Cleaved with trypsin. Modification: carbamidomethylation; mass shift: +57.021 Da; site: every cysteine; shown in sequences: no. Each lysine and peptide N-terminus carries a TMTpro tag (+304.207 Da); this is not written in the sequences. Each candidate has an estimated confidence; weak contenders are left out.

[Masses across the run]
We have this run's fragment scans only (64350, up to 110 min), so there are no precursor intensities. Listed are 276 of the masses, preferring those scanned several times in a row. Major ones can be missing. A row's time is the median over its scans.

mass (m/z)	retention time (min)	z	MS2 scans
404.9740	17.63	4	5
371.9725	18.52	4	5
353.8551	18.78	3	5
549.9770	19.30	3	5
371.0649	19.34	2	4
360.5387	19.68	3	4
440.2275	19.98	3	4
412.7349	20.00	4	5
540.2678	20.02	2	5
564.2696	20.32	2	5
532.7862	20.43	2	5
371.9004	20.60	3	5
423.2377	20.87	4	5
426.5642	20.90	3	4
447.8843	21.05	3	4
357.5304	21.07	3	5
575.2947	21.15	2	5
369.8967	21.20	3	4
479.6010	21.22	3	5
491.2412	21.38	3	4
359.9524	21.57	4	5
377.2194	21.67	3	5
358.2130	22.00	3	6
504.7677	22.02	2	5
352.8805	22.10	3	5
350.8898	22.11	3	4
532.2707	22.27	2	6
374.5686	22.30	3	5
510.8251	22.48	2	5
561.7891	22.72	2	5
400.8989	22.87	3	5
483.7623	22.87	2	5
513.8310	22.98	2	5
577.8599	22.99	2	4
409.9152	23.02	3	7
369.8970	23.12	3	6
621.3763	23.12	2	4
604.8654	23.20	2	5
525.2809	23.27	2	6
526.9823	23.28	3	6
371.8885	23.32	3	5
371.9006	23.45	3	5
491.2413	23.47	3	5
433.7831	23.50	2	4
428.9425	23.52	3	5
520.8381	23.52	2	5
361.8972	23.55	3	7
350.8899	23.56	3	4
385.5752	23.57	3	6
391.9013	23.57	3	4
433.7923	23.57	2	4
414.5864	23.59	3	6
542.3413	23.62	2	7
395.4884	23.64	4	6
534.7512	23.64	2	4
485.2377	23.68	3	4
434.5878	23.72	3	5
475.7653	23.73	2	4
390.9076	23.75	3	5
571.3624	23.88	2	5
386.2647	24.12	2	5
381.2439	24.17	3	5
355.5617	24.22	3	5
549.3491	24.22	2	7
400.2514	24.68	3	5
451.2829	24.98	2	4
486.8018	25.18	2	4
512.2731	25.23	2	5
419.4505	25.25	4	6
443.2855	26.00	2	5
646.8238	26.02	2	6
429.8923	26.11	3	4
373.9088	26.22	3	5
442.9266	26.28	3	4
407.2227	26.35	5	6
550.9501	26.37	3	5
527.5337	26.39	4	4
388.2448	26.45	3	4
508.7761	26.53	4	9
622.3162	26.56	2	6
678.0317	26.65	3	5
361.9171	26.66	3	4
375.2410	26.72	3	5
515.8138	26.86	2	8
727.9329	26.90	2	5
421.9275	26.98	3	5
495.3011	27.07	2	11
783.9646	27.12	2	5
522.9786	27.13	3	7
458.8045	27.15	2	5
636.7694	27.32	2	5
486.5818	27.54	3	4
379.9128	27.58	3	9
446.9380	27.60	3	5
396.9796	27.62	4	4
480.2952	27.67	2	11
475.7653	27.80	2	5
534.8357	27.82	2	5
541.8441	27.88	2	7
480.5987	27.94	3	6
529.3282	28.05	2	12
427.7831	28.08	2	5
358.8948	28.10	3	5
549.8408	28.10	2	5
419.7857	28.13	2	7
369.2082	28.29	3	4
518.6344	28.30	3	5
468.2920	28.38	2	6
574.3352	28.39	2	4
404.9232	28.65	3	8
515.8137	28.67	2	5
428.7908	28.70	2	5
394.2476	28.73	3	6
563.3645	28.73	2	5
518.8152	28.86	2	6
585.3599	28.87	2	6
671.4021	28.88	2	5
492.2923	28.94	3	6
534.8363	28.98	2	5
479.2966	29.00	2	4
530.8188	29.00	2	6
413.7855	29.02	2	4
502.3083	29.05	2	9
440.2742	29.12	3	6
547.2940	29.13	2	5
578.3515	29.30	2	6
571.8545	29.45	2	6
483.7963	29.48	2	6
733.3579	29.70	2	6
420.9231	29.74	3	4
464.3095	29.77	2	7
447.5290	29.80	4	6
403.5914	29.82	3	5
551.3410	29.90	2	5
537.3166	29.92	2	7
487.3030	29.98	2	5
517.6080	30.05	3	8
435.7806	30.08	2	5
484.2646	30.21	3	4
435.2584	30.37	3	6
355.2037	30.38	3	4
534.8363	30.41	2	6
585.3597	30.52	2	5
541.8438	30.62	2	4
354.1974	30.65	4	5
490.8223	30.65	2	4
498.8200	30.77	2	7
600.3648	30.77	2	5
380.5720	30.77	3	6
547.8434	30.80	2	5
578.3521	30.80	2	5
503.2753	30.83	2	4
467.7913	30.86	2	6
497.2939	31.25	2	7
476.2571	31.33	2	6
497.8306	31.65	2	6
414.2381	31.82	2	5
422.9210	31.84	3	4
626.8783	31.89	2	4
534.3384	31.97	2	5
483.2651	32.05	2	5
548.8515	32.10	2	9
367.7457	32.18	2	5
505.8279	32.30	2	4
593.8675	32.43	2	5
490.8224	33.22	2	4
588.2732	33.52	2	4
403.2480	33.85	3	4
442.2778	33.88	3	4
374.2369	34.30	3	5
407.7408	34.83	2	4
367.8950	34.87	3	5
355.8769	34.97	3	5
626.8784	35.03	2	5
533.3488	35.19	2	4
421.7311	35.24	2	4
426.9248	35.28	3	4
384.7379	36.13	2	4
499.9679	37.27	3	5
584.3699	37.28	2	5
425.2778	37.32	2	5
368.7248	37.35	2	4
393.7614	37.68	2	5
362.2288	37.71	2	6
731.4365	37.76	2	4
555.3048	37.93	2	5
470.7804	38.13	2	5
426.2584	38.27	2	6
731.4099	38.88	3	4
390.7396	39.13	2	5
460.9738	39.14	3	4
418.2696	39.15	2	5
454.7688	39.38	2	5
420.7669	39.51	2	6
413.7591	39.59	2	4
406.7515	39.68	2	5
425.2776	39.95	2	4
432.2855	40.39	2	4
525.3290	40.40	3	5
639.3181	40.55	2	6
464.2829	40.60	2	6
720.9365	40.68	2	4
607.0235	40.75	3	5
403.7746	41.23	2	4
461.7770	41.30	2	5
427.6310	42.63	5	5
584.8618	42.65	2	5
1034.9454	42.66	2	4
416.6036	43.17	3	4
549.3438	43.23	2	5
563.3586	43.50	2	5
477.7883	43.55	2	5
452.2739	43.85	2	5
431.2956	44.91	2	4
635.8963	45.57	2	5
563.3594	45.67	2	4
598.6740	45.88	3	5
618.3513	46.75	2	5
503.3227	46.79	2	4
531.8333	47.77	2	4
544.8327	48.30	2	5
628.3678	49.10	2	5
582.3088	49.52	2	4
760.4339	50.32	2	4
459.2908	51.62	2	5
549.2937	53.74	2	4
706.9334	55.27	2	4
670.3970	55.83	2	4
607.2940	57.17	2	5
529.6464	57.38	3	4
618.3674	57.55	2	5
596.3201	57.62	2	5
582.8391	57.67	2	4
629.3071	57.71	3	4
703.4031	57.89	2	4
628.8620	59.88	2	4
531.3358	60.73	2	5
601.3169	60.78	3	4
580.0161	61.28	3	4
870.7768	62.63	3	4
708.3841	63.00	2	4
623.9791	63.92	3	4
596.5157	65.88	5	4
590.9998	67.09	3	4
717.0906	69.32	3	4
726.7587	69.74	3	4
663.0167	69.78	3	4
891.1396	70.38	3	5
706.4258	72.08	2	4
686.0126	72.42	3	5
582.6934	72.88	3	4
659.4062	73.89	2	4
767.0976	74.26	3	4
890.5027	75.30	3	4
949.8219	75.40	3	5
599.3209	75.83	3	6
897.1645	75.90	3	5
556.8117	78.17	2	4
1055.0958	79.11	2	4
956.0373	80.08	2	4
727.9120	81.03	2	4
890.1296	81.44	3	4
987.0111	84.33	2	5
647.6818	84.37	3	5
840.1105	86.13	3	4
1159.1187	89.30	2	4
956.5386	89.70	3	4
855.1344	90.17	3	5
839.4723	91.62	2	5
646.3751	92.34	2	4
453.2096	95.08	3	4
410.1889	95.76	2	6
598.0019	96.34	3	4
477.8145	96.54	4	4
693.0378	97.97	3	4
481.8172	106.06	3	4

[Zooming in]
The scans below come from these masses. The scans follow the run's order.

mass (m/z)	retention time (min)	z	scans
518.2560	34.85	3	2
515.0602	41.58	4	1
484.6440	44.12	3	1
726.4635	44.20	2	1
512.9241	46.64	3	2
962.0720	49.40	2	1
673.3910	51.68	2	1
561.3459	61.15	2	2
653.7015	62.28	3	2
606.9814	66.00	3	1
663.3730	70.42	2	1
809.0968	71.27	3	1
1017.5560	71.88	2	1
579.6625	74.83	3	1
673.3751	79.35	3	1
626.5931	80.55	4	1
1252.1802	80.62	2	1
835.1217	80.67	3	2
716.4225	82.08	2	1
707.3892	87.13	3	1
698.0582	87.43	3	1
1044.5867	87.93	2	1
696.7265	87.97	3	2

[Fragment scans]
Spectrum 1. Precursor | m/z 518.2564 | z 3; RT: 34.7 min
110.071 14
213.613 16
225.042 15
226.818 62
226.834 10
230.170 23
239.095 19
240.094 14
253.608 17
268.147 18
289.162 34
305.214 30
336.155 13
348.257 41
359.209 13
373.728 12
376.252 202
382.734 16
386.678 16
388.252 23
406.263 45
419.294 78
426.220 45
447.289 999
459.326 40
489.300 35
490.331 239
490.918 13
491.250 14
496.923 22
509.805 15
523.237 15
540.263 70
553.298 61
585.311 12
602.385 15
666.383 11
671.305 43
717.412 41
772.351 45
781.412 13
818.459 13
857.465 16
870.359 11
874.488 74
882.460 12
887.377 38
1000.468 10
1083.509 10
Annotated peaks: 110.071: H immonium | 213.613: y4++ | 289.162: y3 | 305.214: tag ion | 336.155: y6++ | 386.678: y7++ | 406.263: b1 | 426.220: y4 | 489.300: b2-CH4SO | 496.923: p-CH4SO+++ | 523.237: y5-NH3 | 540.263: y5 | 553.298: b2 | 602.385: b3-CH4SO | 666.383: b3 | 671.305: y6 | 717.412: b4-CH4SO | 772.351: y7 | 781.412: b4 | 818.459: b5-CH4SO | 870.359: y8-NH3 | 882.460: b5 | 887.377: y8 | 1000.468: y9
Best hit: TM[Oxidation]LDTMNHGGR, probability 0.99

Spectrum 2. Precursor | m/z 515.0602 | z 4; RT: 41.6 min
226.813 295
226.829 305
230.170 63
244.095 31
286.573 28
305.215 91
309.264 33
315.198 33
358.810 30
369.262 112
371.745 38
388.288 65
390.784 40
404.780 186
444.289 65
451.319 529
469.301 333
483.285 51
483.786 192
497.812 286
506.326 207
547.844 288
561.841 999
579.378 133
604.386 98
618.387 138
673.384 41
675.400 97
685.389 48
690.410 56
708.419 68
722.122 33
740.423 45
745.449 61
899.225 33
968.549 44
Annotated peaks: 244.095: internal NE | 305.215: tag ion | 369.262: b1++ | 404.780: b2++ | 451.319: y1 | 469.301: b3++ | 497.812: b4++ | 561.841: b5++ | 579.378: y2 | 618.387: b6++ | 675.400: b7++ | 690.410: y3-H2O | 708.419: y3
Best hit: KAEGQLNEQK, probability 0.99

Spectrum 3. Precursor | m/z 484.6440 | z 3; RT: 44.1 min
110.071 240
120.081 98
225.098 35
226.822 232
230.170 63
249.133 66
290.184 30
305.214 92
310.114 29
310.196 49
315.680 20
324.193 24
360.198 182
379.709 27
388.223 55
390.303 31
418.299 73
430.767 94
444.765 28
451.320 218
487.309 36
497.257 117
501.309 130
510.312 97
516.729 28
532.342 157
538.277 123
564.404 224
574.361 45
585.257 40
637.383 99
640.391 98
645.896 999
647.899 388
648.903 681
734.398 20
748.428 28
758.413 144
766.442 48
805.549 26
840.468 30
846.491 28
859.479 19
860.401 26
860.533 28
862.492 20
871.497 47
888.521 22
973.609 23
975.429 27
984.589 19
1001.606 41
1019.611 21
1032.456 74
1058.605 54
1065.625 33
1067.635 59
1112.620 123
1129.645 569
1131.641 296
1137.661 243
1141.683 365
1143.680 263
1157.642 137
Annotated peaks: 305.214: tag ion | 315.680: b3-NH3++ | 324.193: b3++ | 379.709: b4-NH3++ | 388.223: b4++ | 444.765: b5++ | 451.320: y1 | 501.309: b6++ | 564.404: y2 | 758.413: b4-NH3 | 805.549: y4 | 860.533: a5 | 871.497: b5-NH3 | 888.521: b5 | 973.609: a6 | 984.589: b6-NH3 | 1001.606: b6
Best hit: GREQILK, probability 0.85 / none of these, probability 0.15
Further peaks fit a co-eluting peptide: LNFSHGDYAEHGQR (4+, m/z 484.49): 360.198: y3 | 497.257: y4 | 532.342: b2 | 766.442: b4 | 860.401: y7 | 975.429: y8 | 1032.456: y9

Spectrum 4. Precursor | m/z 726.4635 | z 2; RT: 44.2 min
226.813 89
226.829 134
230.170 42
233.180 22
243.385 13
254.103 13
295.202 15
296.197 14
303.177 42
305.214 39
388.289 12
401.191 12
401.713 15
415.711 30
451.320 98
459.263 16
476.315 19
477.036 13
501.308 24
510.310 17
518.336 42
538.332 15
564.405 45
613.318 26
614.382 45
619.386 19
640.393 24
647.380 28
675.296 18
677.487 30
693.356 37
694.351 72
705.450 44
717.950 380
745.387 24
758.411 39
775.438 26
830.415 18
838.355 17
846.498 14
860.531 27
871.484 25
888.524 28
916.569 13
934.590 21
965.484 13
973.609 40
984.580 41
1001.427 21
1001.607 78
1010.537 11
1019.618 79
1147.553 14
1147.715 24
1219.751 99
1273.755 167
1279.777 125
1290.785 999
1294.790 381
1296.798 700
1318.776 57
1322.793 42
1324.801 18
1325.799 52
Same neutral mass as scan 3, at another charge and at about the same time. Shared peaks include scan 3's b5, b6, b6++, y1 and y2.
Annotated peaks: 305.214: tag ion | 451.320: y1 | 501.308: b6++ | 518.336: b2 | 564.405: y2 | 619.386: a3 | 647.380: b3 | 677.487: y3 | 717.950: p-NH3++ | 758.411: b4-NH3 | 775.438: b4 | 860.531: a5 | 888.524: b5 | 934.590: y5 | 973.609: a6 | 984.580: b6-NH3 | 1001.607: b6
Best hit: GREQILK, probability 0.95

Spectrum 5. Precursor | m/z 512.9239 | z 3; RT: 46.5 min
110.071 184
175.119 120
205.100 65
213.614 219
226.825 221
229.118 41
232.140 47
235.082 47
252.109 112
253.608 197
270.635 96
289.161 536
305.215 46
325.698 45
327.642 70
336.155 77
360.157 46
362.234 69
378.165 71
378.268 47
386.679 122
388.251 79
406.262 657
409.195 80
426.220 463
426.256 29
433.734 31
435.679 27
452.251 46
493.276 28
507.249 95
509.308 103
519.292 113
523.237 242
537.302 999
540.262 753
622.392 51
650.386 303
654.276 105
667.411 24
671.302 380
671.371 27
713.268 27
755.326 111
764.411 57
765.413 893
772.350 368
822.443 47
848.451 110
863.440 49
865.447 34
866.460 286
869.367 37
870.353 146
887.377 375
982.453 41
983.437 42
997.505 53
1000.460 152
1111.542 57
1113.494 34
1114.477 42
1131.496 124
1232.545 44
Relative to scan 1, the neutral mass is about 16.00 Da lighter. Shared peaks include that scan's y4++, y5, y6, y6++, y7, y7++, y8 and y9. Moved by the same mass: scan 1's b2 to 537.302, b3 to 650.386, b4 to 765.413, b5 to 866.460.
Annotated peaks: 110.071: H immonium | 175.119: y1 | 205.100: y4-NH3++ | 213.614: y4++ | 229.118: internal LD | 232.140: y2 | 252.109: internal NH | 270.635: y5++ | 289.161: y3 | 305.215: tag ion | 327.642: y6-NH3++ | 336.155: y6++ | 360.157: internal MLD | 378.165: y7-NH3++ | 378.268: a1 | 386.679: y7++ | 406.262: b1 | 409.195: y4-NH3 | 426.220: y4 | 435.679: y8-NH3++ | 507.249: p-NH3+++ | 509.308: a2 | 519.292: b2-H2O | 523.237: y5-NH3 | 537.302: b2 | 540.262: y5 | 622.392: a3 | 650.386: b3 | 654.276: y6-NH3 | 671.302: y6 | 755.326: y7-NH3 | 765.413: b4 | 772.350: y7 | 848.451: b5-H2O | 866.460: b5 | 869.367: y8-H2O | 870.353: y8-NH3 | 887.377: y8 | 982.453: y9-H2O | 983.437: y9-NH3 | 997.505: b6 | 1000.460: y9 | 1111.542: b7 | 1113.494: y10-H2O | 1114.477: y10-NH3 | 1131.496: y10
Best hit: TMLDTMNHGGR, probability 0.99

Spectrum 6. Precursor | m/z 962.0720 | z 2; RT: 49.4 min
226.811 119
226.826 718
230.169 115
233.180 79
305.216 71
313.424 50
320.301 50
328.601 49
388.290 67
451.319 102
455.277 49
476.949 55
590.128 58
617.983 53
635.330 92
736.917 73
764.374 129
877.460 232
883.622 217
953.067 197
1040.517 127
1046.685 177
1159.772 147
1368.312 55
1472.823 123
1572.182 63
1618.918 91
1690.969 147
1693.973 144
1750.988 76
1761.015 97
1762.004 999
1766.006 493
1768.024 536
Annotated peaks: 305.216: tag ion | 451.319: y1 | 635.330: b4 | 736.917: b8++ | 764.374: b5 | 877.460: b6 | 883.622: y2 | 953.067: p-H2O++ | 1040.517: b7 | 1046.685: y3 | 1159.772: y4 | 1472.823: b8
Best hit: GGSEELYKK, probability 0.99

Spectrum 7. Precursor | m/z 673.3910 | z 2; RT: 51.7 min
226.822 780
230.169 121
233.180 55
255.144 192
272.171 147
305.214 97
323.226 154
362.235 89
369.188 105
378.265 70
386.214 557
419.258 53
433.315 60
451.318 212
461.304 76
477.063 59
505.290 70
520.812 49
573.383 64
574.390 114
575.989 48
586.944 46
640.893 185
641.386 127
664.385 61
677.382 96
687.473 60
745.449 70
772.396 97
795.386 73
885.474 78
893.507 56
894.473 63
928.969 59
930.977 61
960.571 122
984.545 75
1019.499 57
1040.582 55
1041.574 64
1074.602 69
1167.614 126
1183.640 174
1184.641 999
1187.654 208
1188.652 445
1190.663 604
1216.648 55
Annotated peaks: 255.144: y2-NH3 | 272.171: y2 | 305.214: tag ion | 362.235: b1 | 369.188: y3-NH3 | 386.214: y3 | 433.315: a2 | 461.304: b2 | 574.390: b3 | 664.385: p-H2O++ | 687.473: b4 | 772.396: y7 | 885.474: y8 | 960.571: b7 | 984.545: y9 | 1074.602: b8
Best hit: GVILTGDNPR, probability 0.99

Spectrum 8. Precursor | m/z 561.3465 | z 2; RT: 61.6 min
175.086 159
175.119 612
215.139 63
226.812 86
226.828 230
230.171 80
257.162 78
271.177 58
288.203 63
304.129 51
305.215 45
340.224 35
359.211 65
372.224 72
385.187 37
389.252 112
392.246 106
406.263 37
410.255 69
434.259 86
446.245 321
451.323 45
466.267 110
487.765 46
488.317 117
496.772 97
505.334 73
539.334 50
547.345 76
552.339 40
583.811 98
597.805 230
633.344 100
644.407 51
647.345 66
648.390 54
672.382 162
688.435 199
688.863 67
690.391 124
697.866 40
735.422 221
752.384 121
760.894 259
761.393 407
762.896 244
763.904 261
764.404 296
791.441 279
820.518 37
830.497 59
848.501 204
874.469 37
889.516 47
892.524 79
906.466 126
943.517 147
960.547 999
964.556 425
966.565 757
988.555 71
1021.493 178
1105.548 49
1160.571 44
Annotated peaks: 175.119: y1 | 257.162: y2-NH3 | 305.215: tag ion | 406.263: a1 | 434.259: b1 | 547.345: b2 | 552.339: p-H2O++ | 648.390: b3 | 688.435: y6 | 735.422: b4 | 830.497: b5-H2O | 848.501: b5
Best hit: ELTSLVR, probability 0.60 / ELTSIVR, probability 0.35
Leucine and isoleucine cannot be told apart here.

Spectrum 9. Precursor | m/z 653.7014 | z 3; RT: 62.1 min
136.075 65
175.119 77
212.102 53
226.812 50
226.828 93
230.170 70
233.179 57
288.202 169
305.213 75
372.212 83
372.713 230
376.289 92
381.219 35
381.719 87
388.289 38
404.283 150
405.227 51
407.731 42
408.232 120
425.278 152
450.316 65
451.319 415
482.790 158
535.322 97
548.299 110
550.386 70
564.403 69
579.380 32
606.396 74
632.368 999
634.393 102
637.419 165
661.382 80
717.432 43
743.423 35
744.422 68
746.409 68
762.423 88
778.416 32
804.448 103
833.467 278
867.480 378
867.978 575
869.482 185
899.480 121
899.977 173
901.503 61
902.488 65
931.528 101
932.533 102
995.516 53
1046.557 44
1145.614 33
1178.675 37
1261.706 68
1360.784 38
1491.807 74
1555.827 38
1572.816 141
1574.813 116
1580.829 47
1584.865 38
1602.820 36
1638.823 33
Annotated peaks: 175.119: y1 | 288.202: y2 | 305.213: tag ion | 376.289: a1 | 404.283: b1 | 425.278: y4++ | 482.790: y5++ | 535.322: b2 | 606.396: a3 | 632.368: p-CH4SO+++ | 634.393: b3 | 717.432: b4-CH4SO | 746.409: y10-CH4SO++ | 778.416: y10++ | 931.528: b6-CH4SO | 995.516: b6 | 1046.557: b7-CH4SO | 1178.675: y7 | 1261.706: y8-CH4SO | 1360.784: y9-CH4SO | 1491.807: y10-CH4SO | 1555.827: y10
Best hit: VMVM[Oxidation]VDDKELR, probability 0.99
Further peaks fit a co-eluting peptide: GGEITAVQTYSVK (3+, m/z 654.38): 451.319: y1 | 548.299: b3 | 550.386: y2 | 637.419: y3 | 661.382: b4 | 833.467: b6 | 932.533: b7

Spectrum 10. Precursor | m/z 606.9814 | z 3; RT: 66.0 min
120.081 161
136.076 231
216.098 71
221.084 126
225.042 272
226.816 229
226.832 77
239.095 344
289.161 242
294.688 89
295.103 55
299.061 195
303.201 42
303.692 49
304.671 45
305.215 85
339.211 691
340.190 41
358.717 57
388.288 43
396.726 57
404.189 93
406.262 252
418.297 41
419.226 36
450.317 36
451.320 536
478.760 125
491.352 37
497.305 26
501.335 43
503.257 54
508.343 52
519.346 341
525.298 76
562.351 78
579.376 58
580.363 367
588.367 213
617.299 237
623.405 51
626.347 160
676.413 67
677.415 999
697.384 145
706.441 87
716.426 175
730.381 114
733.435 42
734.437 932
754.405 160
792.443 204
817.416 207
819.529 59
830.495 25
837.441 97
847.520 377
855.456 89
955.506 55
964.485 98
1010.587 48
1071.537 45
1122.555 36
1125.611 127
Annotated peaks: 120.081: F immonium | 136.076: Y immonium | 289.161: y3 | 305.215: tag ion | 404.189: y4 | 497.305: a2 | 503.257: y5 | 525.298: b2 | 617.299: y6 | 626.347: b3 | 697.384: b4 | 730.381: y7 | 754.405: b5 | 817.416: y8 | 837.441: b6-H2O | 855.456: b6 | 964.485: y9 | 1071.537: b8-H2O | 1122.555: y11
Best hit: GYTAGTFSLNVDGGR, probability 0.99

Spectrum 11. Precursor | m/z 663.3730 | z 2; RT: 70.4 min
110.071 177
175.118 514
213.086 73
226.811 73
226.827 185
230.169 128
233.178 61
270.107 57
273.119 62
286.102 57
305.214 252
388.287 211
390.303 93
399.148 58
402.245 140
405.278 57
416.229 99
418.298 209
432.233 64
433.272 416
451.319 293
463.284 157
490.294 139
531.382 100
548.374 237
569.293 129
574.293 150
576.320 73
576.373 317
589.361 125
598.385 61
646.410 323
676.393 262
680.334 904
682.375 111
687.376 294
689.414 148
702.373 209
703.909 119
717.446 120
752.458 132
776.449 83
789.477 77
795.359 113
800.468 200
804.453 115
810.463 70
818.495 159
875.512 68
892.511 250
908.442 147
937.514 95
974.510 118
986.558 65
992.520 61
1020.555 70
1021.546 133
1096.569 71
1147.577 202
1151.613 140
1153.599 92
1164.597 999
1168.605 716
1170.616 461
Annotated peaks: 175.118: y1 | 273.119: y2-NH3 | 305.214: tag ion | 390.303: a1 | 418.298: b1 | 531.382: b2 | 646.410: b3 | 680.334: y6 | 717.446: b4 | 795.359: y7 | 818.495: b5 | 908.442: y8 | 1151.613: b8
Best hit: LIDATFADR, probability 0.99

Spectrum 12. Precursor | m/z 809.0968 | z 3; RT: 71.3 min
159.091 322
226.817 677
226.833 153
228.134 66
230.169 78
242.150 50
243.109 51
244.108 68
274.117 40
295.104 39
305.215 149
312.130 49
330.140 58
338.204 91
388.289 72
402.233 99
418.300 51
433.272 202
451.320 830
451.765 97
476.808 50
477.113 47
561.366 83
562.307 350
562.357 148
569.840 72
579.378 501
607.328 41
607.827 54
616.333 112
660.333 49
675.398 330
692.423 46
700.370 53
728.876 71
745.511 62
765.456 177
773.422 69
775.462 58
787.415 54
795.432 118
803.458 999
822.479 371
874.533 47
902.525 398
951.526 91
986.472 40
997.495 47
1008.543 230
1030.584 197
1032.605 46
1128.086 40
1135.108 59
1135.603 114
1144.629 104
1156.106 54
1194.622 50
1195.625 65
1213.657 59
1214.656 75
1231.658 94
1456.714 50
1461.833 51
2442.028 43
Annotated peaks: 159.091: W immonium | 228.134: internal QV | 242.150: internal LQ | 243.109: internal QN | 244.108: internal WG | 274.117: internal SW | 305.215: tag ion | 312.130: internal QNS-H2O | 330.140: internal QNS | 433.272: b1 | 451.320: y1 | 561.366: y2-H2O | 562.357: y2-NH3 | 579.378: y2 | 675.398: b3 | 765.456: y3 | 775.462: a4 | 803.458: b4 | 822.479: y4 | 874.533: a5 | 902.525: b5 | 951.526: y5 | 1008.543: y6 | 1030.584: b6 | 1144.629: b7 | 1194.622: y7 | 1195.625: y7 isotope | 1213.657: b8-H2O | 1214.656: b8-H2O isotope | 1231.658: b8
Best hit: QELQVQNSWGEGWQK, probability 0.99

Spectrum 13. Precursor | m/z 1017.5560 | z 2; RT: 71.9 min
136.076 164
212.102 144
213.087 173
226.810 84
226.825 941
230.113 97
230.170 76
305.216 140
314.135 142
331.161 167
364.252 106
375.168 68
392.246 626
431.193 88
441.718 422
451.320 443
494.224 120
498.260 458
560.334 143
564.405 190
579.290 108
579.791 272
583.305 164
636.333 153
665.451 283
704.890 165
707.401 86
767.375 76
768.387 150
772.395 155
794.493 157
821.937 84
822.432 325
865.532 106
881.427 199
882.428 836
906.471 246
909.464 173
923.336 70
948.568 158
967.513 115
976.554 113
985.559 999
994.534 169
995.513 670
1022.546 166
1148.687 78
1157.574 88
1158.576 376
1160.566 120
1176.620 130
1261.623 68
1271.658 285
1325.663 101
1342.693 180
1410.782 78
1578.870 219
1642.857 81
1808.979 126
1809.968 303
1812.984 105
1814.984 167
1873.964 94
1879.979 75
Annotated peaks: 305.216: tag ion | 364.252: a1 | 392.246: b1 | 431.193: internal PAFD | 451.320: y1 | 560.334: b3 | 564.405: y2 | 665.451: y3 | 707.401: b4 | 794.493: y4 | 821.937: y12++ | 822.432: b5 | 865.532: y5 | 909.464: b6 | 948.568: y6-CH4SO | 985.559: p-CH4SO++ | 1022.546: b7 | 1148.687: y8-CH4SO | 1176.620: b9-CH4SO | 1410.782: y10-CH4SO | 1578.870: y12-CH4SO | 1642.857: y12
Best hit: SPAFDSIM[Oxidation]AETLK, probability 0.99

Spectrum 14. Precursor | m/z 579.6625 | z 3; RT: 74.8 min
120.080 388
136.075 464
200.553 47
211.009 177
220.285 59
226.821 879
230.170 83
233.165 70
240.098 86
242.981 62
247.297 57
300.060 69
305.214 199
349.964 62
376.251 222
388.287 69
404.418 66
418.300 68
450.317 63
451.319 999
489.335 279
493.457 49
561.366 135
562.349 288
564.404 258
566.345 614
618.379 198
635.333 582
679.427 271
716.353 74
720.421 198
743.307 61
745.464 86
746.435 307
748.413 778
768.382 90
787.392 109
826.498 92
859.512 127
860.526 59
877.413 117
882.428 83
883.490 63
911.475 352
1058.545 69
Annotated peaks: 120.080: F immonium | 136.075: Y immonium | 305.214: tag ion | 451.319: y1 | 566.345: y2 | 635.333: b4 | 679.427: y3 | 720.421: a5 | 748.413: b5 | 826.498: y4 | 911.475: b6 | 1058.545: b7
Best hit: SGEGLYFIDK, probability 0.99

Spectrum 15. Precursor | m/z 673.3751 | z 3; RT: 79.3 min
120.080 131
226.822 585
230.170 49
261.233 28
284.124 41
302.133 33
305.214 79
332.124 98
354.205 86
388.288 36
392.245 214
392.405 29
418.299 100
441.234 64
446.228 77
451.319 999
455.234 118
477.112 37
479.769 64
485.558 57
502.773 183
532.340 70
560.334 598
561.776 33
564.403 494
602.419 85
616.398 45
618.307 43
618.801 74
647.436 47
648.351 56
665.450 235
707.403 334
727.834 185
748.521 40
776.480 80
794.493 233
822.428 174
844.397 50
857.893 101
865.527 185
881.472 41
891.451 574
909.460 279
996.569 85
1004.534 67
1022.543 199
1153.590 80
Relative to scan 13, this peptide measures about 15.99 Da lighter. The peaks in common include that scan's b5, b6, b7, y1, y2, y3, y4 and y5.
Annotated peaks: 120.080: F immonium | 284.124: internal AET-H2O | 302.133: internal AET | 305.214: tag ion | 332.124: internal MAE | 392.245: b1 | 451.319: y1 | 532.340: a3 | 560.334: b3 | 564.403: y2 | 647.436: y3-H2O | 665.450: y3 | 707.403: b4 | 776.480: y4-H2O | 794.493: y4 | 822.428: b5 | 865.527: y5 | 881.472: a6 | 891.451: b6-H2O | 909.460: b6 | 996.569: y6 | 1004.534: b7-H2O | 1022.543: b7 | 1153.590: b8
Best hit: SPAFDSIMAETLK, probability 0.99

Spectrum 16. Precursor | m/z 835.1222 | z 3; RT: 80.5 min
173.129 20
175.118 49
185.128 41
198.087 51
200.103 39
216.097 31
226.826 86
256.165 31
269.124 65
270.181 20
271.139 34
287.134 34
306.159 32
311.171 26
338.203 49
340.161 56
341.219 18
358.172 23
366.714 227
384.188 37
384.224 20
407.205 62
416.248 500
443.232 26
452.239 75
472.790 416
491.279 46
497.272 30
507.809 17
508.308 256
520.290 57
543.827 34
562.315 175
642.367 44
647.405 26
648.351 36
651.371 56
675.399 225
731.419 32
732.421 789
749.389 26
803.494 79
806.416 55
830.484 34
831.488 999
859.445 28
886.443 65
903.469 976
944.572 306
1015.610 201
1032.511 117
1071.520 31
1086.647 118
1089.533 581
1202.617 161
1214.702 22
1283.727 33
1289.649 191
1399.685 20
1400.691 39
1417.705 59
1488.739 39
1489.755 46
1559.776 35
Annotated peaks: 175.118: y1 | 185.128: internal AI | 198.087: internal QS-H2O | 200.103: internal AQ | 216.097: internal QS | 256.165: internal IAA | 269.124: internal AQS-H2O | 270.181: internal IGV | 271.139: internal AAQ | 287.134: internal AQS | 306.159: y2 | 341.219: internal AIGV | 358.172: internal AAQS | 384.188: internal PGTQ | 384.224: internal IAAQ | 407.205: y3 | 443.232: y8-H2O++ | 452.239: y8++ | 491.279: b2 | 497.272: internal PGTQL | 520.290: y4 | 562.315: b3 | 647.405: a4 | 648.351: y5 | 675.399: b4 | 732.421: b5 | 749.389: y6 | 803.494: a6 | 806.416: y7 | 831.488: b6 | 886.443: y8-NH3 | 903.469: y8 | 944.572: b7 | 1015.610: b8 | 1032.511: y9 | 1071.520: y10-H2O | 1086.647: b9 | 1089.533: y10 | 1202.617: y11 | 1214.702: b10 | 1283.727: b11-H2O | 1289.649: y12 | 1399.685: y13-H2O | 1400.691: y13-NH3 | 1417.705: y13 | 1488.739: y14 | 1559.776: y15
Best hit: GEAIGVIAAQSIGEPGTQLTMR, probability 0.99

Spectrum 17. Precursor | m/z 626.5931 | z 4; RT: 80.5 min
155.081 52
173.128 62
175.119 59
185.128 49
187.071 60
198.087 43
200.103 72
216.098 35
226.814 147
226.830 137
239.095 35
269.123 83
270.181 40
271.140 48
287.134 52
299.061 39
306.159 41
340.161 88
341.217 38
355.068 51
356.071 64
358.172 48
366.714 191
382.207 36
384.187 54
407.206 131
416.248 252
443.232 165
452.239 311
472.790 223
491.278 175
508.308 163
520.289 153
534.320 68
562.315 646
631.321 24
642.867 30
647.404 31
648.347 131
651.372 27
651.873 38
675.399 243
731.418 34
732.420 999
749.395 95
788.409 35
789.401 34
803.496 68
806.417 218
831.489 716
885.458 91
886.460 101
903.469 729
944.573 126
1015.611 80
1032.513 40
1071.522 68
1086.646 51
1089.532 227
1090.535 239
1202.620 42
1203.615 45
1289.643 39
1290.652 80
The same neutral mass as scan 16, at another charge and at about the same time. Shared peaks include that scan's y6, y7, y8, y8++, y9, y10, y11 and y12.
Annotated peaks: 155.081: internal PG | 175.119: y1 | 185.128: internal AI | 187.071: internal GE | 198.087: internal QS-H2O | 200.103: internal AQ | 216.098: internal QS | 269.123: internal AQS-H2O | 270.181: internal IGV | 271.140: internal AAQ | 287.134: internal AQS | 306.159: y2 | 341.217: internal AIGV | 358.172: internal AAQS | 384.187: internal PGTQ | 407.206: y3 | 443.232: y8-H2O++ | 452.239: y8++ | 491.278: b2 | 520.289: y4 | 534.320: a3 | 562.315: b3 | 631.321: y5-NH3 | 647.404: a4 | 648.347: y5 | 675.399: b4 | 732.420: b5 | 749.395: y6 | 788.409: y7-H2O | 803.496: a6 | 806.417: y7 | 831.489: b6 | 885.458: y8-H2O | 886.460: y8-H2O isotope | 903.469: y8 | 944.573: b7 | 1015.611: b8 | 1032.513: y9 | 1071.522: y10-H2O | 1086.646: b9 | 1089.532: y10 | 1090.535: y10 isotope | 1202.620: y11 | 1203.615: y11 isotope | 1289.643: y12
Best hit: GEAIGVIAAQSIGEPGTQLTMR, probability 0.99

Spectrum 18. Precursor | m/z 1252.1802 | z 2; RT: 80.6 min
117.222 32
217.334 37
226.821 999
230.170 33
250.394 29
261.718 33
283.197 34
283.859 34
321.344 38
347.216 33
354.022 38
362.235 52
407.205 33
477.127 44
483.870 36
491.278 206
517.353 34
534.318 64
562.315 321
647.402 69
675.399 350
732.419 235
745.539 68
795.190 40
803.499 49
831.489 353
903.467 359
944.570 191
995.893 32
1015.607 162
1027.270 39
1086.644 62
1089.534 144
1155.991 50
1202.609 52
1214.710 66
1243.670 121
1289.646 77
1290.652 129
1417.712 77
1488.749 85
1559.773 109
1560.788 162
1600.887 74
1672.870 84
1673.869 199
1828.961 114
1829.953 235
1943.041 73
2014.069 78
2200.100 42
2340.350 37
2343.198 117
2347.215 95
Same neutral mass as scan 16, in a different charge state and at about the same time. Recurring here: scan 16's y3, y8, y10, y11, y12, y13, y14 and y15.
Annotated peaks: 362.235: b1 | 407.205: y3 | 491.278: b2 | 534.318: a3 | 562.315: b3 | 647.402: a4 | 675.399: b4 | 732.419: b5 | 803.499: a6 | 831.489: b6 | 903.467: y8 | 944.570: b7 | 1015.607: b8 | 1086.644: b9 | 1089.534: y10 | 1202.609: y11 | 1214.710: b10 | 1243.670: p-NH3++ | 1289.646: y12 | 1417.712: y13 | 1488.749: y14 | 1559.773: y15 | 1560.788: y15 isotope | 1600.887: b14 | 1672.870: y16 | 1828.961: y18 | 1829.953: y18 isotope
Best hit: GEAIGVIAAQSIGEPGTQLTMR, probability 0.99

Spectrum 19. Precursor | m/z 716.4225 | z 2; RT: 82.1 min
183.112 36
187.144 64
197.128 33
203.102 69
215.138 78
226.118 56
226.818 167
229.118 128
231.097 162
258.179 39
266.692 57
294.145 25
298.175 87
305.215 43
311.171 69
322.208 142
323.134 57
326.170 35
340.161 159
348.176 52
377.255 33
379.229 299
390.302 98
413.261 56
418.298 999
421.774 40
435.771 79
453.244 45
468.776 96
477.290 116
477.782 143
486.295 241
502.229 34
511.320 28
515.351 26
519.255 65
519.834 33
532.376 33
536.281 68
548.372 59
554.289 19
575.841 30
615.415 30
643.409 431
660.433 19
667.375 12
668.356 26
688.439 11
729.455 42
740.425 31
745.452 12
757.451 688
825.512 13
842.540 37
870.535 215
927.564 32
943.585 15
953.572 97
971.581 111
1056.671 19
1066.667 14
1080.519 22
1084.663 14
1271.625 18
Annotated peaks: 187.144: internal IT-CO | 197.128: internal IT-H2O | 203.102: internal TE-CO | 215.138: internal IT | 226.118: internal PQ | 229.118: y2-H2O | 231.097: internal TE | 305.215: tag ion | 340.161: internal PQN | 348.176: y3 | 390.302: a1 | 418.298: b1 | 453.244: internal PQNI | 515.351: b2 | 554.289: internal PQNIT | 615.415: a3 | 643.409: b3 | 667.375: internal PQNITL | 729.455: a4 | 740.425: b4-NH3 | 757.451: b4 | 842.540: a5 | 870.535: b5 | 943.585: a6 | 953.572: b6-H2O | 971.581: b6 | 1056.671: a7 | 1084.663: b7
Best hit: LPQNITLTEV, probability 0.99

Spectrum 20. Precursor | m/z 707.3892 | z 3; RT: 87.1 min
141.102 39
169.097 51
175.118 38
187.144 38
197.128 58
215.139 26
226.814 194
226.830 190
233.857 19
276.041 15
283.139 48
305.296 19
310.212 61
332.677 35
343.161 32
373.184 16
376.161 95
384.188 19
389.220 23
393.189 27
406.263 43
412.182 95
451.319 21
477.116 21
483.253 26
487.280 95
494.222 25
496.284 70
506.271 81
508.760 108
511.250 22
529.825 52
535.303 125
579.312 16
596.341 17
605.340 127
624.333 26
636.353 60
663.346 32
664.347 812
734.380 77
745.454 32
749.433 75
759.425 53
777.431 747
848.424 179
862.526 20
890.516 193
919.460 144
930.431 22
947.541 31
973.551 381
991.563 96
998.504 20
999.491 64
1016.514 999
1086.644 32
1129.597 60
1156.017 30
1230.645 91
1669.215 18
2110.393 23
Annotated peaks: 141.102: internal PA-CO | 169.097: internal PA | 175.118: y1 | 187.144: internal LT-CO | 197.128: internal LT-H2O | 215.139: internal LT | 283.139: internal PAN | 343.161: internal NEV | 376.161: y2-NH3 | 393.189: y2 | 406.263: b1 | 412.182: internal PANE | 506.271: y3 | 508.760: y8++ | 511.250: internal PANEV | 535.303: b2 | 605.340: y4 | 624.333: internal PANEVL | 636.353: a3 | 664.347: b3 | 734.380: y5 | 749.433: a4 | 759.425: b4-H2O | 777.431: b4 | 848.424: y6 | 890.516: b5 | 919.460: y7 | 973.551: b6-H2O | 991.563: b6 | 998.504: y8-H2O | 999.491: y8-NH3 | 1016.514: y8 | 1086.644: b7-H2O | 1129.597: y9 | 1230.645: y10
Best hit: TEELLTLPANEVLW[Dioxidation]R, probability 0.90

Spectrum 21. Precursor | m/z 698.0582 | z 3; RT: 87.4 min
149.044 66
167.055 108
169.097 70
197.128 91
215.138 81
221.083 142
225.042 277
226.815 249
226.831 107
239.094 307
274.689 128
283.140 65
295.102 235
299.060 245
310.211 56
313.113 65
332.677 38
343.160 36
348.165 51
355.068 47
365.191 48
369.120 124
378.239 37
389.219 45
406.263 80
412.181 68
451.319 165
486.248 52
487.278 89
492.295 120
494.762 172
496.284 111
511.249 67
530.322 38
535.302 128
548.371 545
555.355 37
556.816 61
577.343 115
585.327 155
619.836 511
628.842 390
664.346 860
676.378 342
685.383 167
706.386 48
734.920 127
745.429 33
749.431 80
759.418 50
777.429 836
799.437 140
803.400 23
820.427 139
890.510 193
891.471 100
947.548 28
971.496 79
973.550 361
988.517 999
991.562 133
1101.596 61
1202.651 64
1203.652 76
Relative to scan 20, the neutral mass is about 27.99 Da lighter. The peaks in common include that scan's b1, b2, b3, b4, b5 and b6. Shifted by that mass: that scan's y2 to 365.191, y4 to 577.343, y5 to 706.386, y6 to 820.427, y7 to 891.471.
Annotated peaks: 169.097: internal PA | 197.128: internal LT-H2O | 215.138: internal LT | 283.140: internal PAN | 343.160: internal NEV | 348.165: y2-NH3 | 365.191: y2 | 406.263: b1 | 412.181: internal PANE | 486.248: y8-NH3++ | 494.762: y8++ | 511.249: internal PANEV | 535.302: b2 | 577.343: y4 | 664.346: b3 | 706.386: y5 | 749.431: a4 | 759.418: b4-H2O | 777.429: b4 | 803.400: y6-NH3 | 820.427: y6 | 890.510: b5 | 891.471: y7 | 971.496: y8-NH3 | 973.550: b6-H2O | 988.517: y8 | 991.562: b6 | 1101.596: y9 | 1202.651: y10 | 1203.652: y10 isotope
Best hit: TEELLTLPANEVLW[Trp->Kynurenin]R, probability 0.90

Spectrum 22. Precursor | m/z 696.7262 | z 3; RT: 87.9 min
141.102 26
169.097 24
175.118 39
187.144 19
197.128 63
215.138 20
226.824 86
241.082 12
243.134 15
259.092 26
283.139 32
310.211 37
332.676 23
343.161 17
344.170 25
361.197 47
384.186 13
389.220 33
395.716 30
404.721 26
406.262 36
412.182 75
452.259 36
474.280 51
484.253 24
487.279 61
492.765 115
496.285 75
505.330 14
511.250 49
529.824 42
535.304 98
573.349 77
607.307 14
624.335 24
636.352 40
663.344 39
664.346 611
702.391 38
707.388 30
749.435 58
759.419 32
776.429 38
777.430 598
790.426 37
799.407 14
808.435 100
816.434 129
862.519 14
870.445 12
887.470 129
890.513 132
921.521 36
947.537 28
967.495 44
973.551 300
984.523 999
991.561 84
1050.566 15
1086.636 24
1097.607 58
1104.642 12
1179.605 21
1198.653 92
Relative to scan 21, the neutral mass is about 4.00 Da lighter. Shared peaks include that scan's b1, b2, b3, b4, b5 and b6. Shifted by that mass: that scan's y2 to 361.197, y4 to 573.349, y5 to 702.391, y6 to 816.434, y7 to 887.470.
Annotated peaks: 141.102: internal PA-CO | 169.097: internal PA | 175.118: y1 | 187.144: internal LT-CO | 197.128: internal LT-H2O | 215.138: internal LT | 241.082: internal EE-H2O | 243.134: internal EL | 259.092: internal EE | 283.139: internal PAN | 343.161: internal NEV | 344.170: y2-NH3 | 361.197: y2 | 406.262: b1 | 412.182: internal PANE | 474.280: y3 | 484.253: y8-NH3++ | 492.765: y8++ | 511.250: internal PANEV | 535.304: b2 | 573.349: y4 | 624.335: internal PANEVL | 636.352: a3 | 664.346: b3 | 702.391: y5 | 749.435: a4 | 759.419: b4-H2O | 777.430: b4 | 799.407: y6-NH3 | 816.434: y6 | 862.519: a5 | 870.445: y7-NH3 | 887.470: y7 | 890.513: b5 | 967.495: y8-NH3 | 973.551: b6-H2O | 984.523: y8 | 991.561: b6 | 1086.636: b7-H2O | 1097.607: y9 | 1104.642: b7 | 1198.653: y10
Best hit: TEELLTLPANEVLWR, probability 0.99

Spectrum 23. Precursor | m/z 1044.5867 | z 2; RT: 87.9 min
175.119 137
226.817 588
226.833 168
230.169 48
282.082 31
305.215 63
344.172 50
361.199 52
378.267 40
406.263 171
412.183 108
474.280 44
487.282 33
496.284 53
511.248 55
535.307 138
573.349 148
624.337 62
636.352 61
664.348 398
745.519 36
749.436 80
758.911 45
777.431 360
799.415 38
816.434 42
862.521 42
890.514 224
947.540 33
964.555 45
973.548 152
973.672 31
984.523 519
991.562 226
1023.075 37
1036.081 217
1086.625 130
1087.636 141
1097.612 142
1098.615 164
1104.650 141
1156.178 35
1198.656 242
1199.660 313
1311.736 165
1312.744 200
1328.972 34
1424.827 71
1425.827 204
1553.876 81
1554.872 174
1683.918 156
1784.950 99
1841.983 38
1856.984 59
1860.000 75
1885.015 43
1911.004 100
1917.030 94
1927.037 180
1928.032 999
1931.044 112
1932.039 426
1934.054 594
The same neutral mass as scan 22, in a different charge state and at about the same time. Recurring here: that scan's y1, y2, y3, y4, y6, y8, y9 and y10.
Annotated peaks: 175.119: y1 | 305.215: tag ion | 344.172: y2-NH3 | 361.199: y2 | 378.267: a1 | 406.263: b1 | 412.183: internal PANE | 474.280: y3 | 511.248: internal PANEV | 535.307: b2 | 573.349: y4 | 624.337: internal PANEVL | 636.352: a3 | 664.348: b3 | 749.436: a4 | 777.431: b4 | 799.415: y6-NH3 | 816.434: y6 | 862.521: a5 | 890.514: b5 | 973.548: b6-H2O | 984.523: y8 | 991.562: b6 | 1036.081: p-NH3++ | 1086.625: b7-H2O | 1087.636: b7-H2O isotope | 1097.612: y9 | 1098.615: y9 isotope | 1104.650: b7 | 1198.656: y10 | 1199.660: y10 isotope | 1311.736: y11 | 1312.744: y11 isotope | 1424.827: y12 | 1553.876: y13
Best hit: TEELLTLPANEVLWR, probability 0.99

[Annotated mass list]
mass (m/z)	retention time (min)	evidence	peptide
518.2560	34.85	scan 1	TM[Oxidation]LDTMNHGGR
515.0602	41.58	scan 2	KAEGQLNEQK
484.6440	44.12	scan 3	GREQILK
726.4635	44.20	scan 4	GREQILK
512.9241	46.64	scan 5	TMLDTMNHGGR
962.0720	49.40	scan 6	GGSEELYKK
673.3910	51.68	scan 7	GVILTGDNPR
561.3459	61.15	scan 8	ELTSLVR (I or L uncertain)
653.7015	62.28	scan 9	VMVM[Oxidation]VDDKELR
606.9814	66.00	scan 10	GYTAGTFSLNVDGGR
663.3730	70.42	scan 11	LIDATFADR
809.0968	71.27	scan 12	QELQVQNSWGEGWQK
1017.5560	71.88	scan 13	SPAFDSIM[Oxidation]AETLK
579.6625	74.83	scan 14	SGEGLYFIDK
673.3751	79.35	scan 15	SPAFDSIMAETLK
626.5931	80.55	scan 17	GEAIGVIAAQSIGEPGTQLTMR
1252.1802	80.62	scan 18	GEAIGVIAAQSIGEPGTQLTMR
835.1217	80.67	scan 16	GEAIGVIAAQSIGEPGTQLTMR
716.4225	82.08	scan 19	LPQNITLTEV
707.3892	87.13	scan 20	TEELLTLPANEVLW[Dioxidation]R
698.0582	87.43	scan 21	TEELLTLPANEVLW[Trp->Kynurenin]R
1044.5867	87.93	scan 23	TEELLTLPANEVLWR
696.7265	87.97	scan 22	TEELLTLPANEVLWR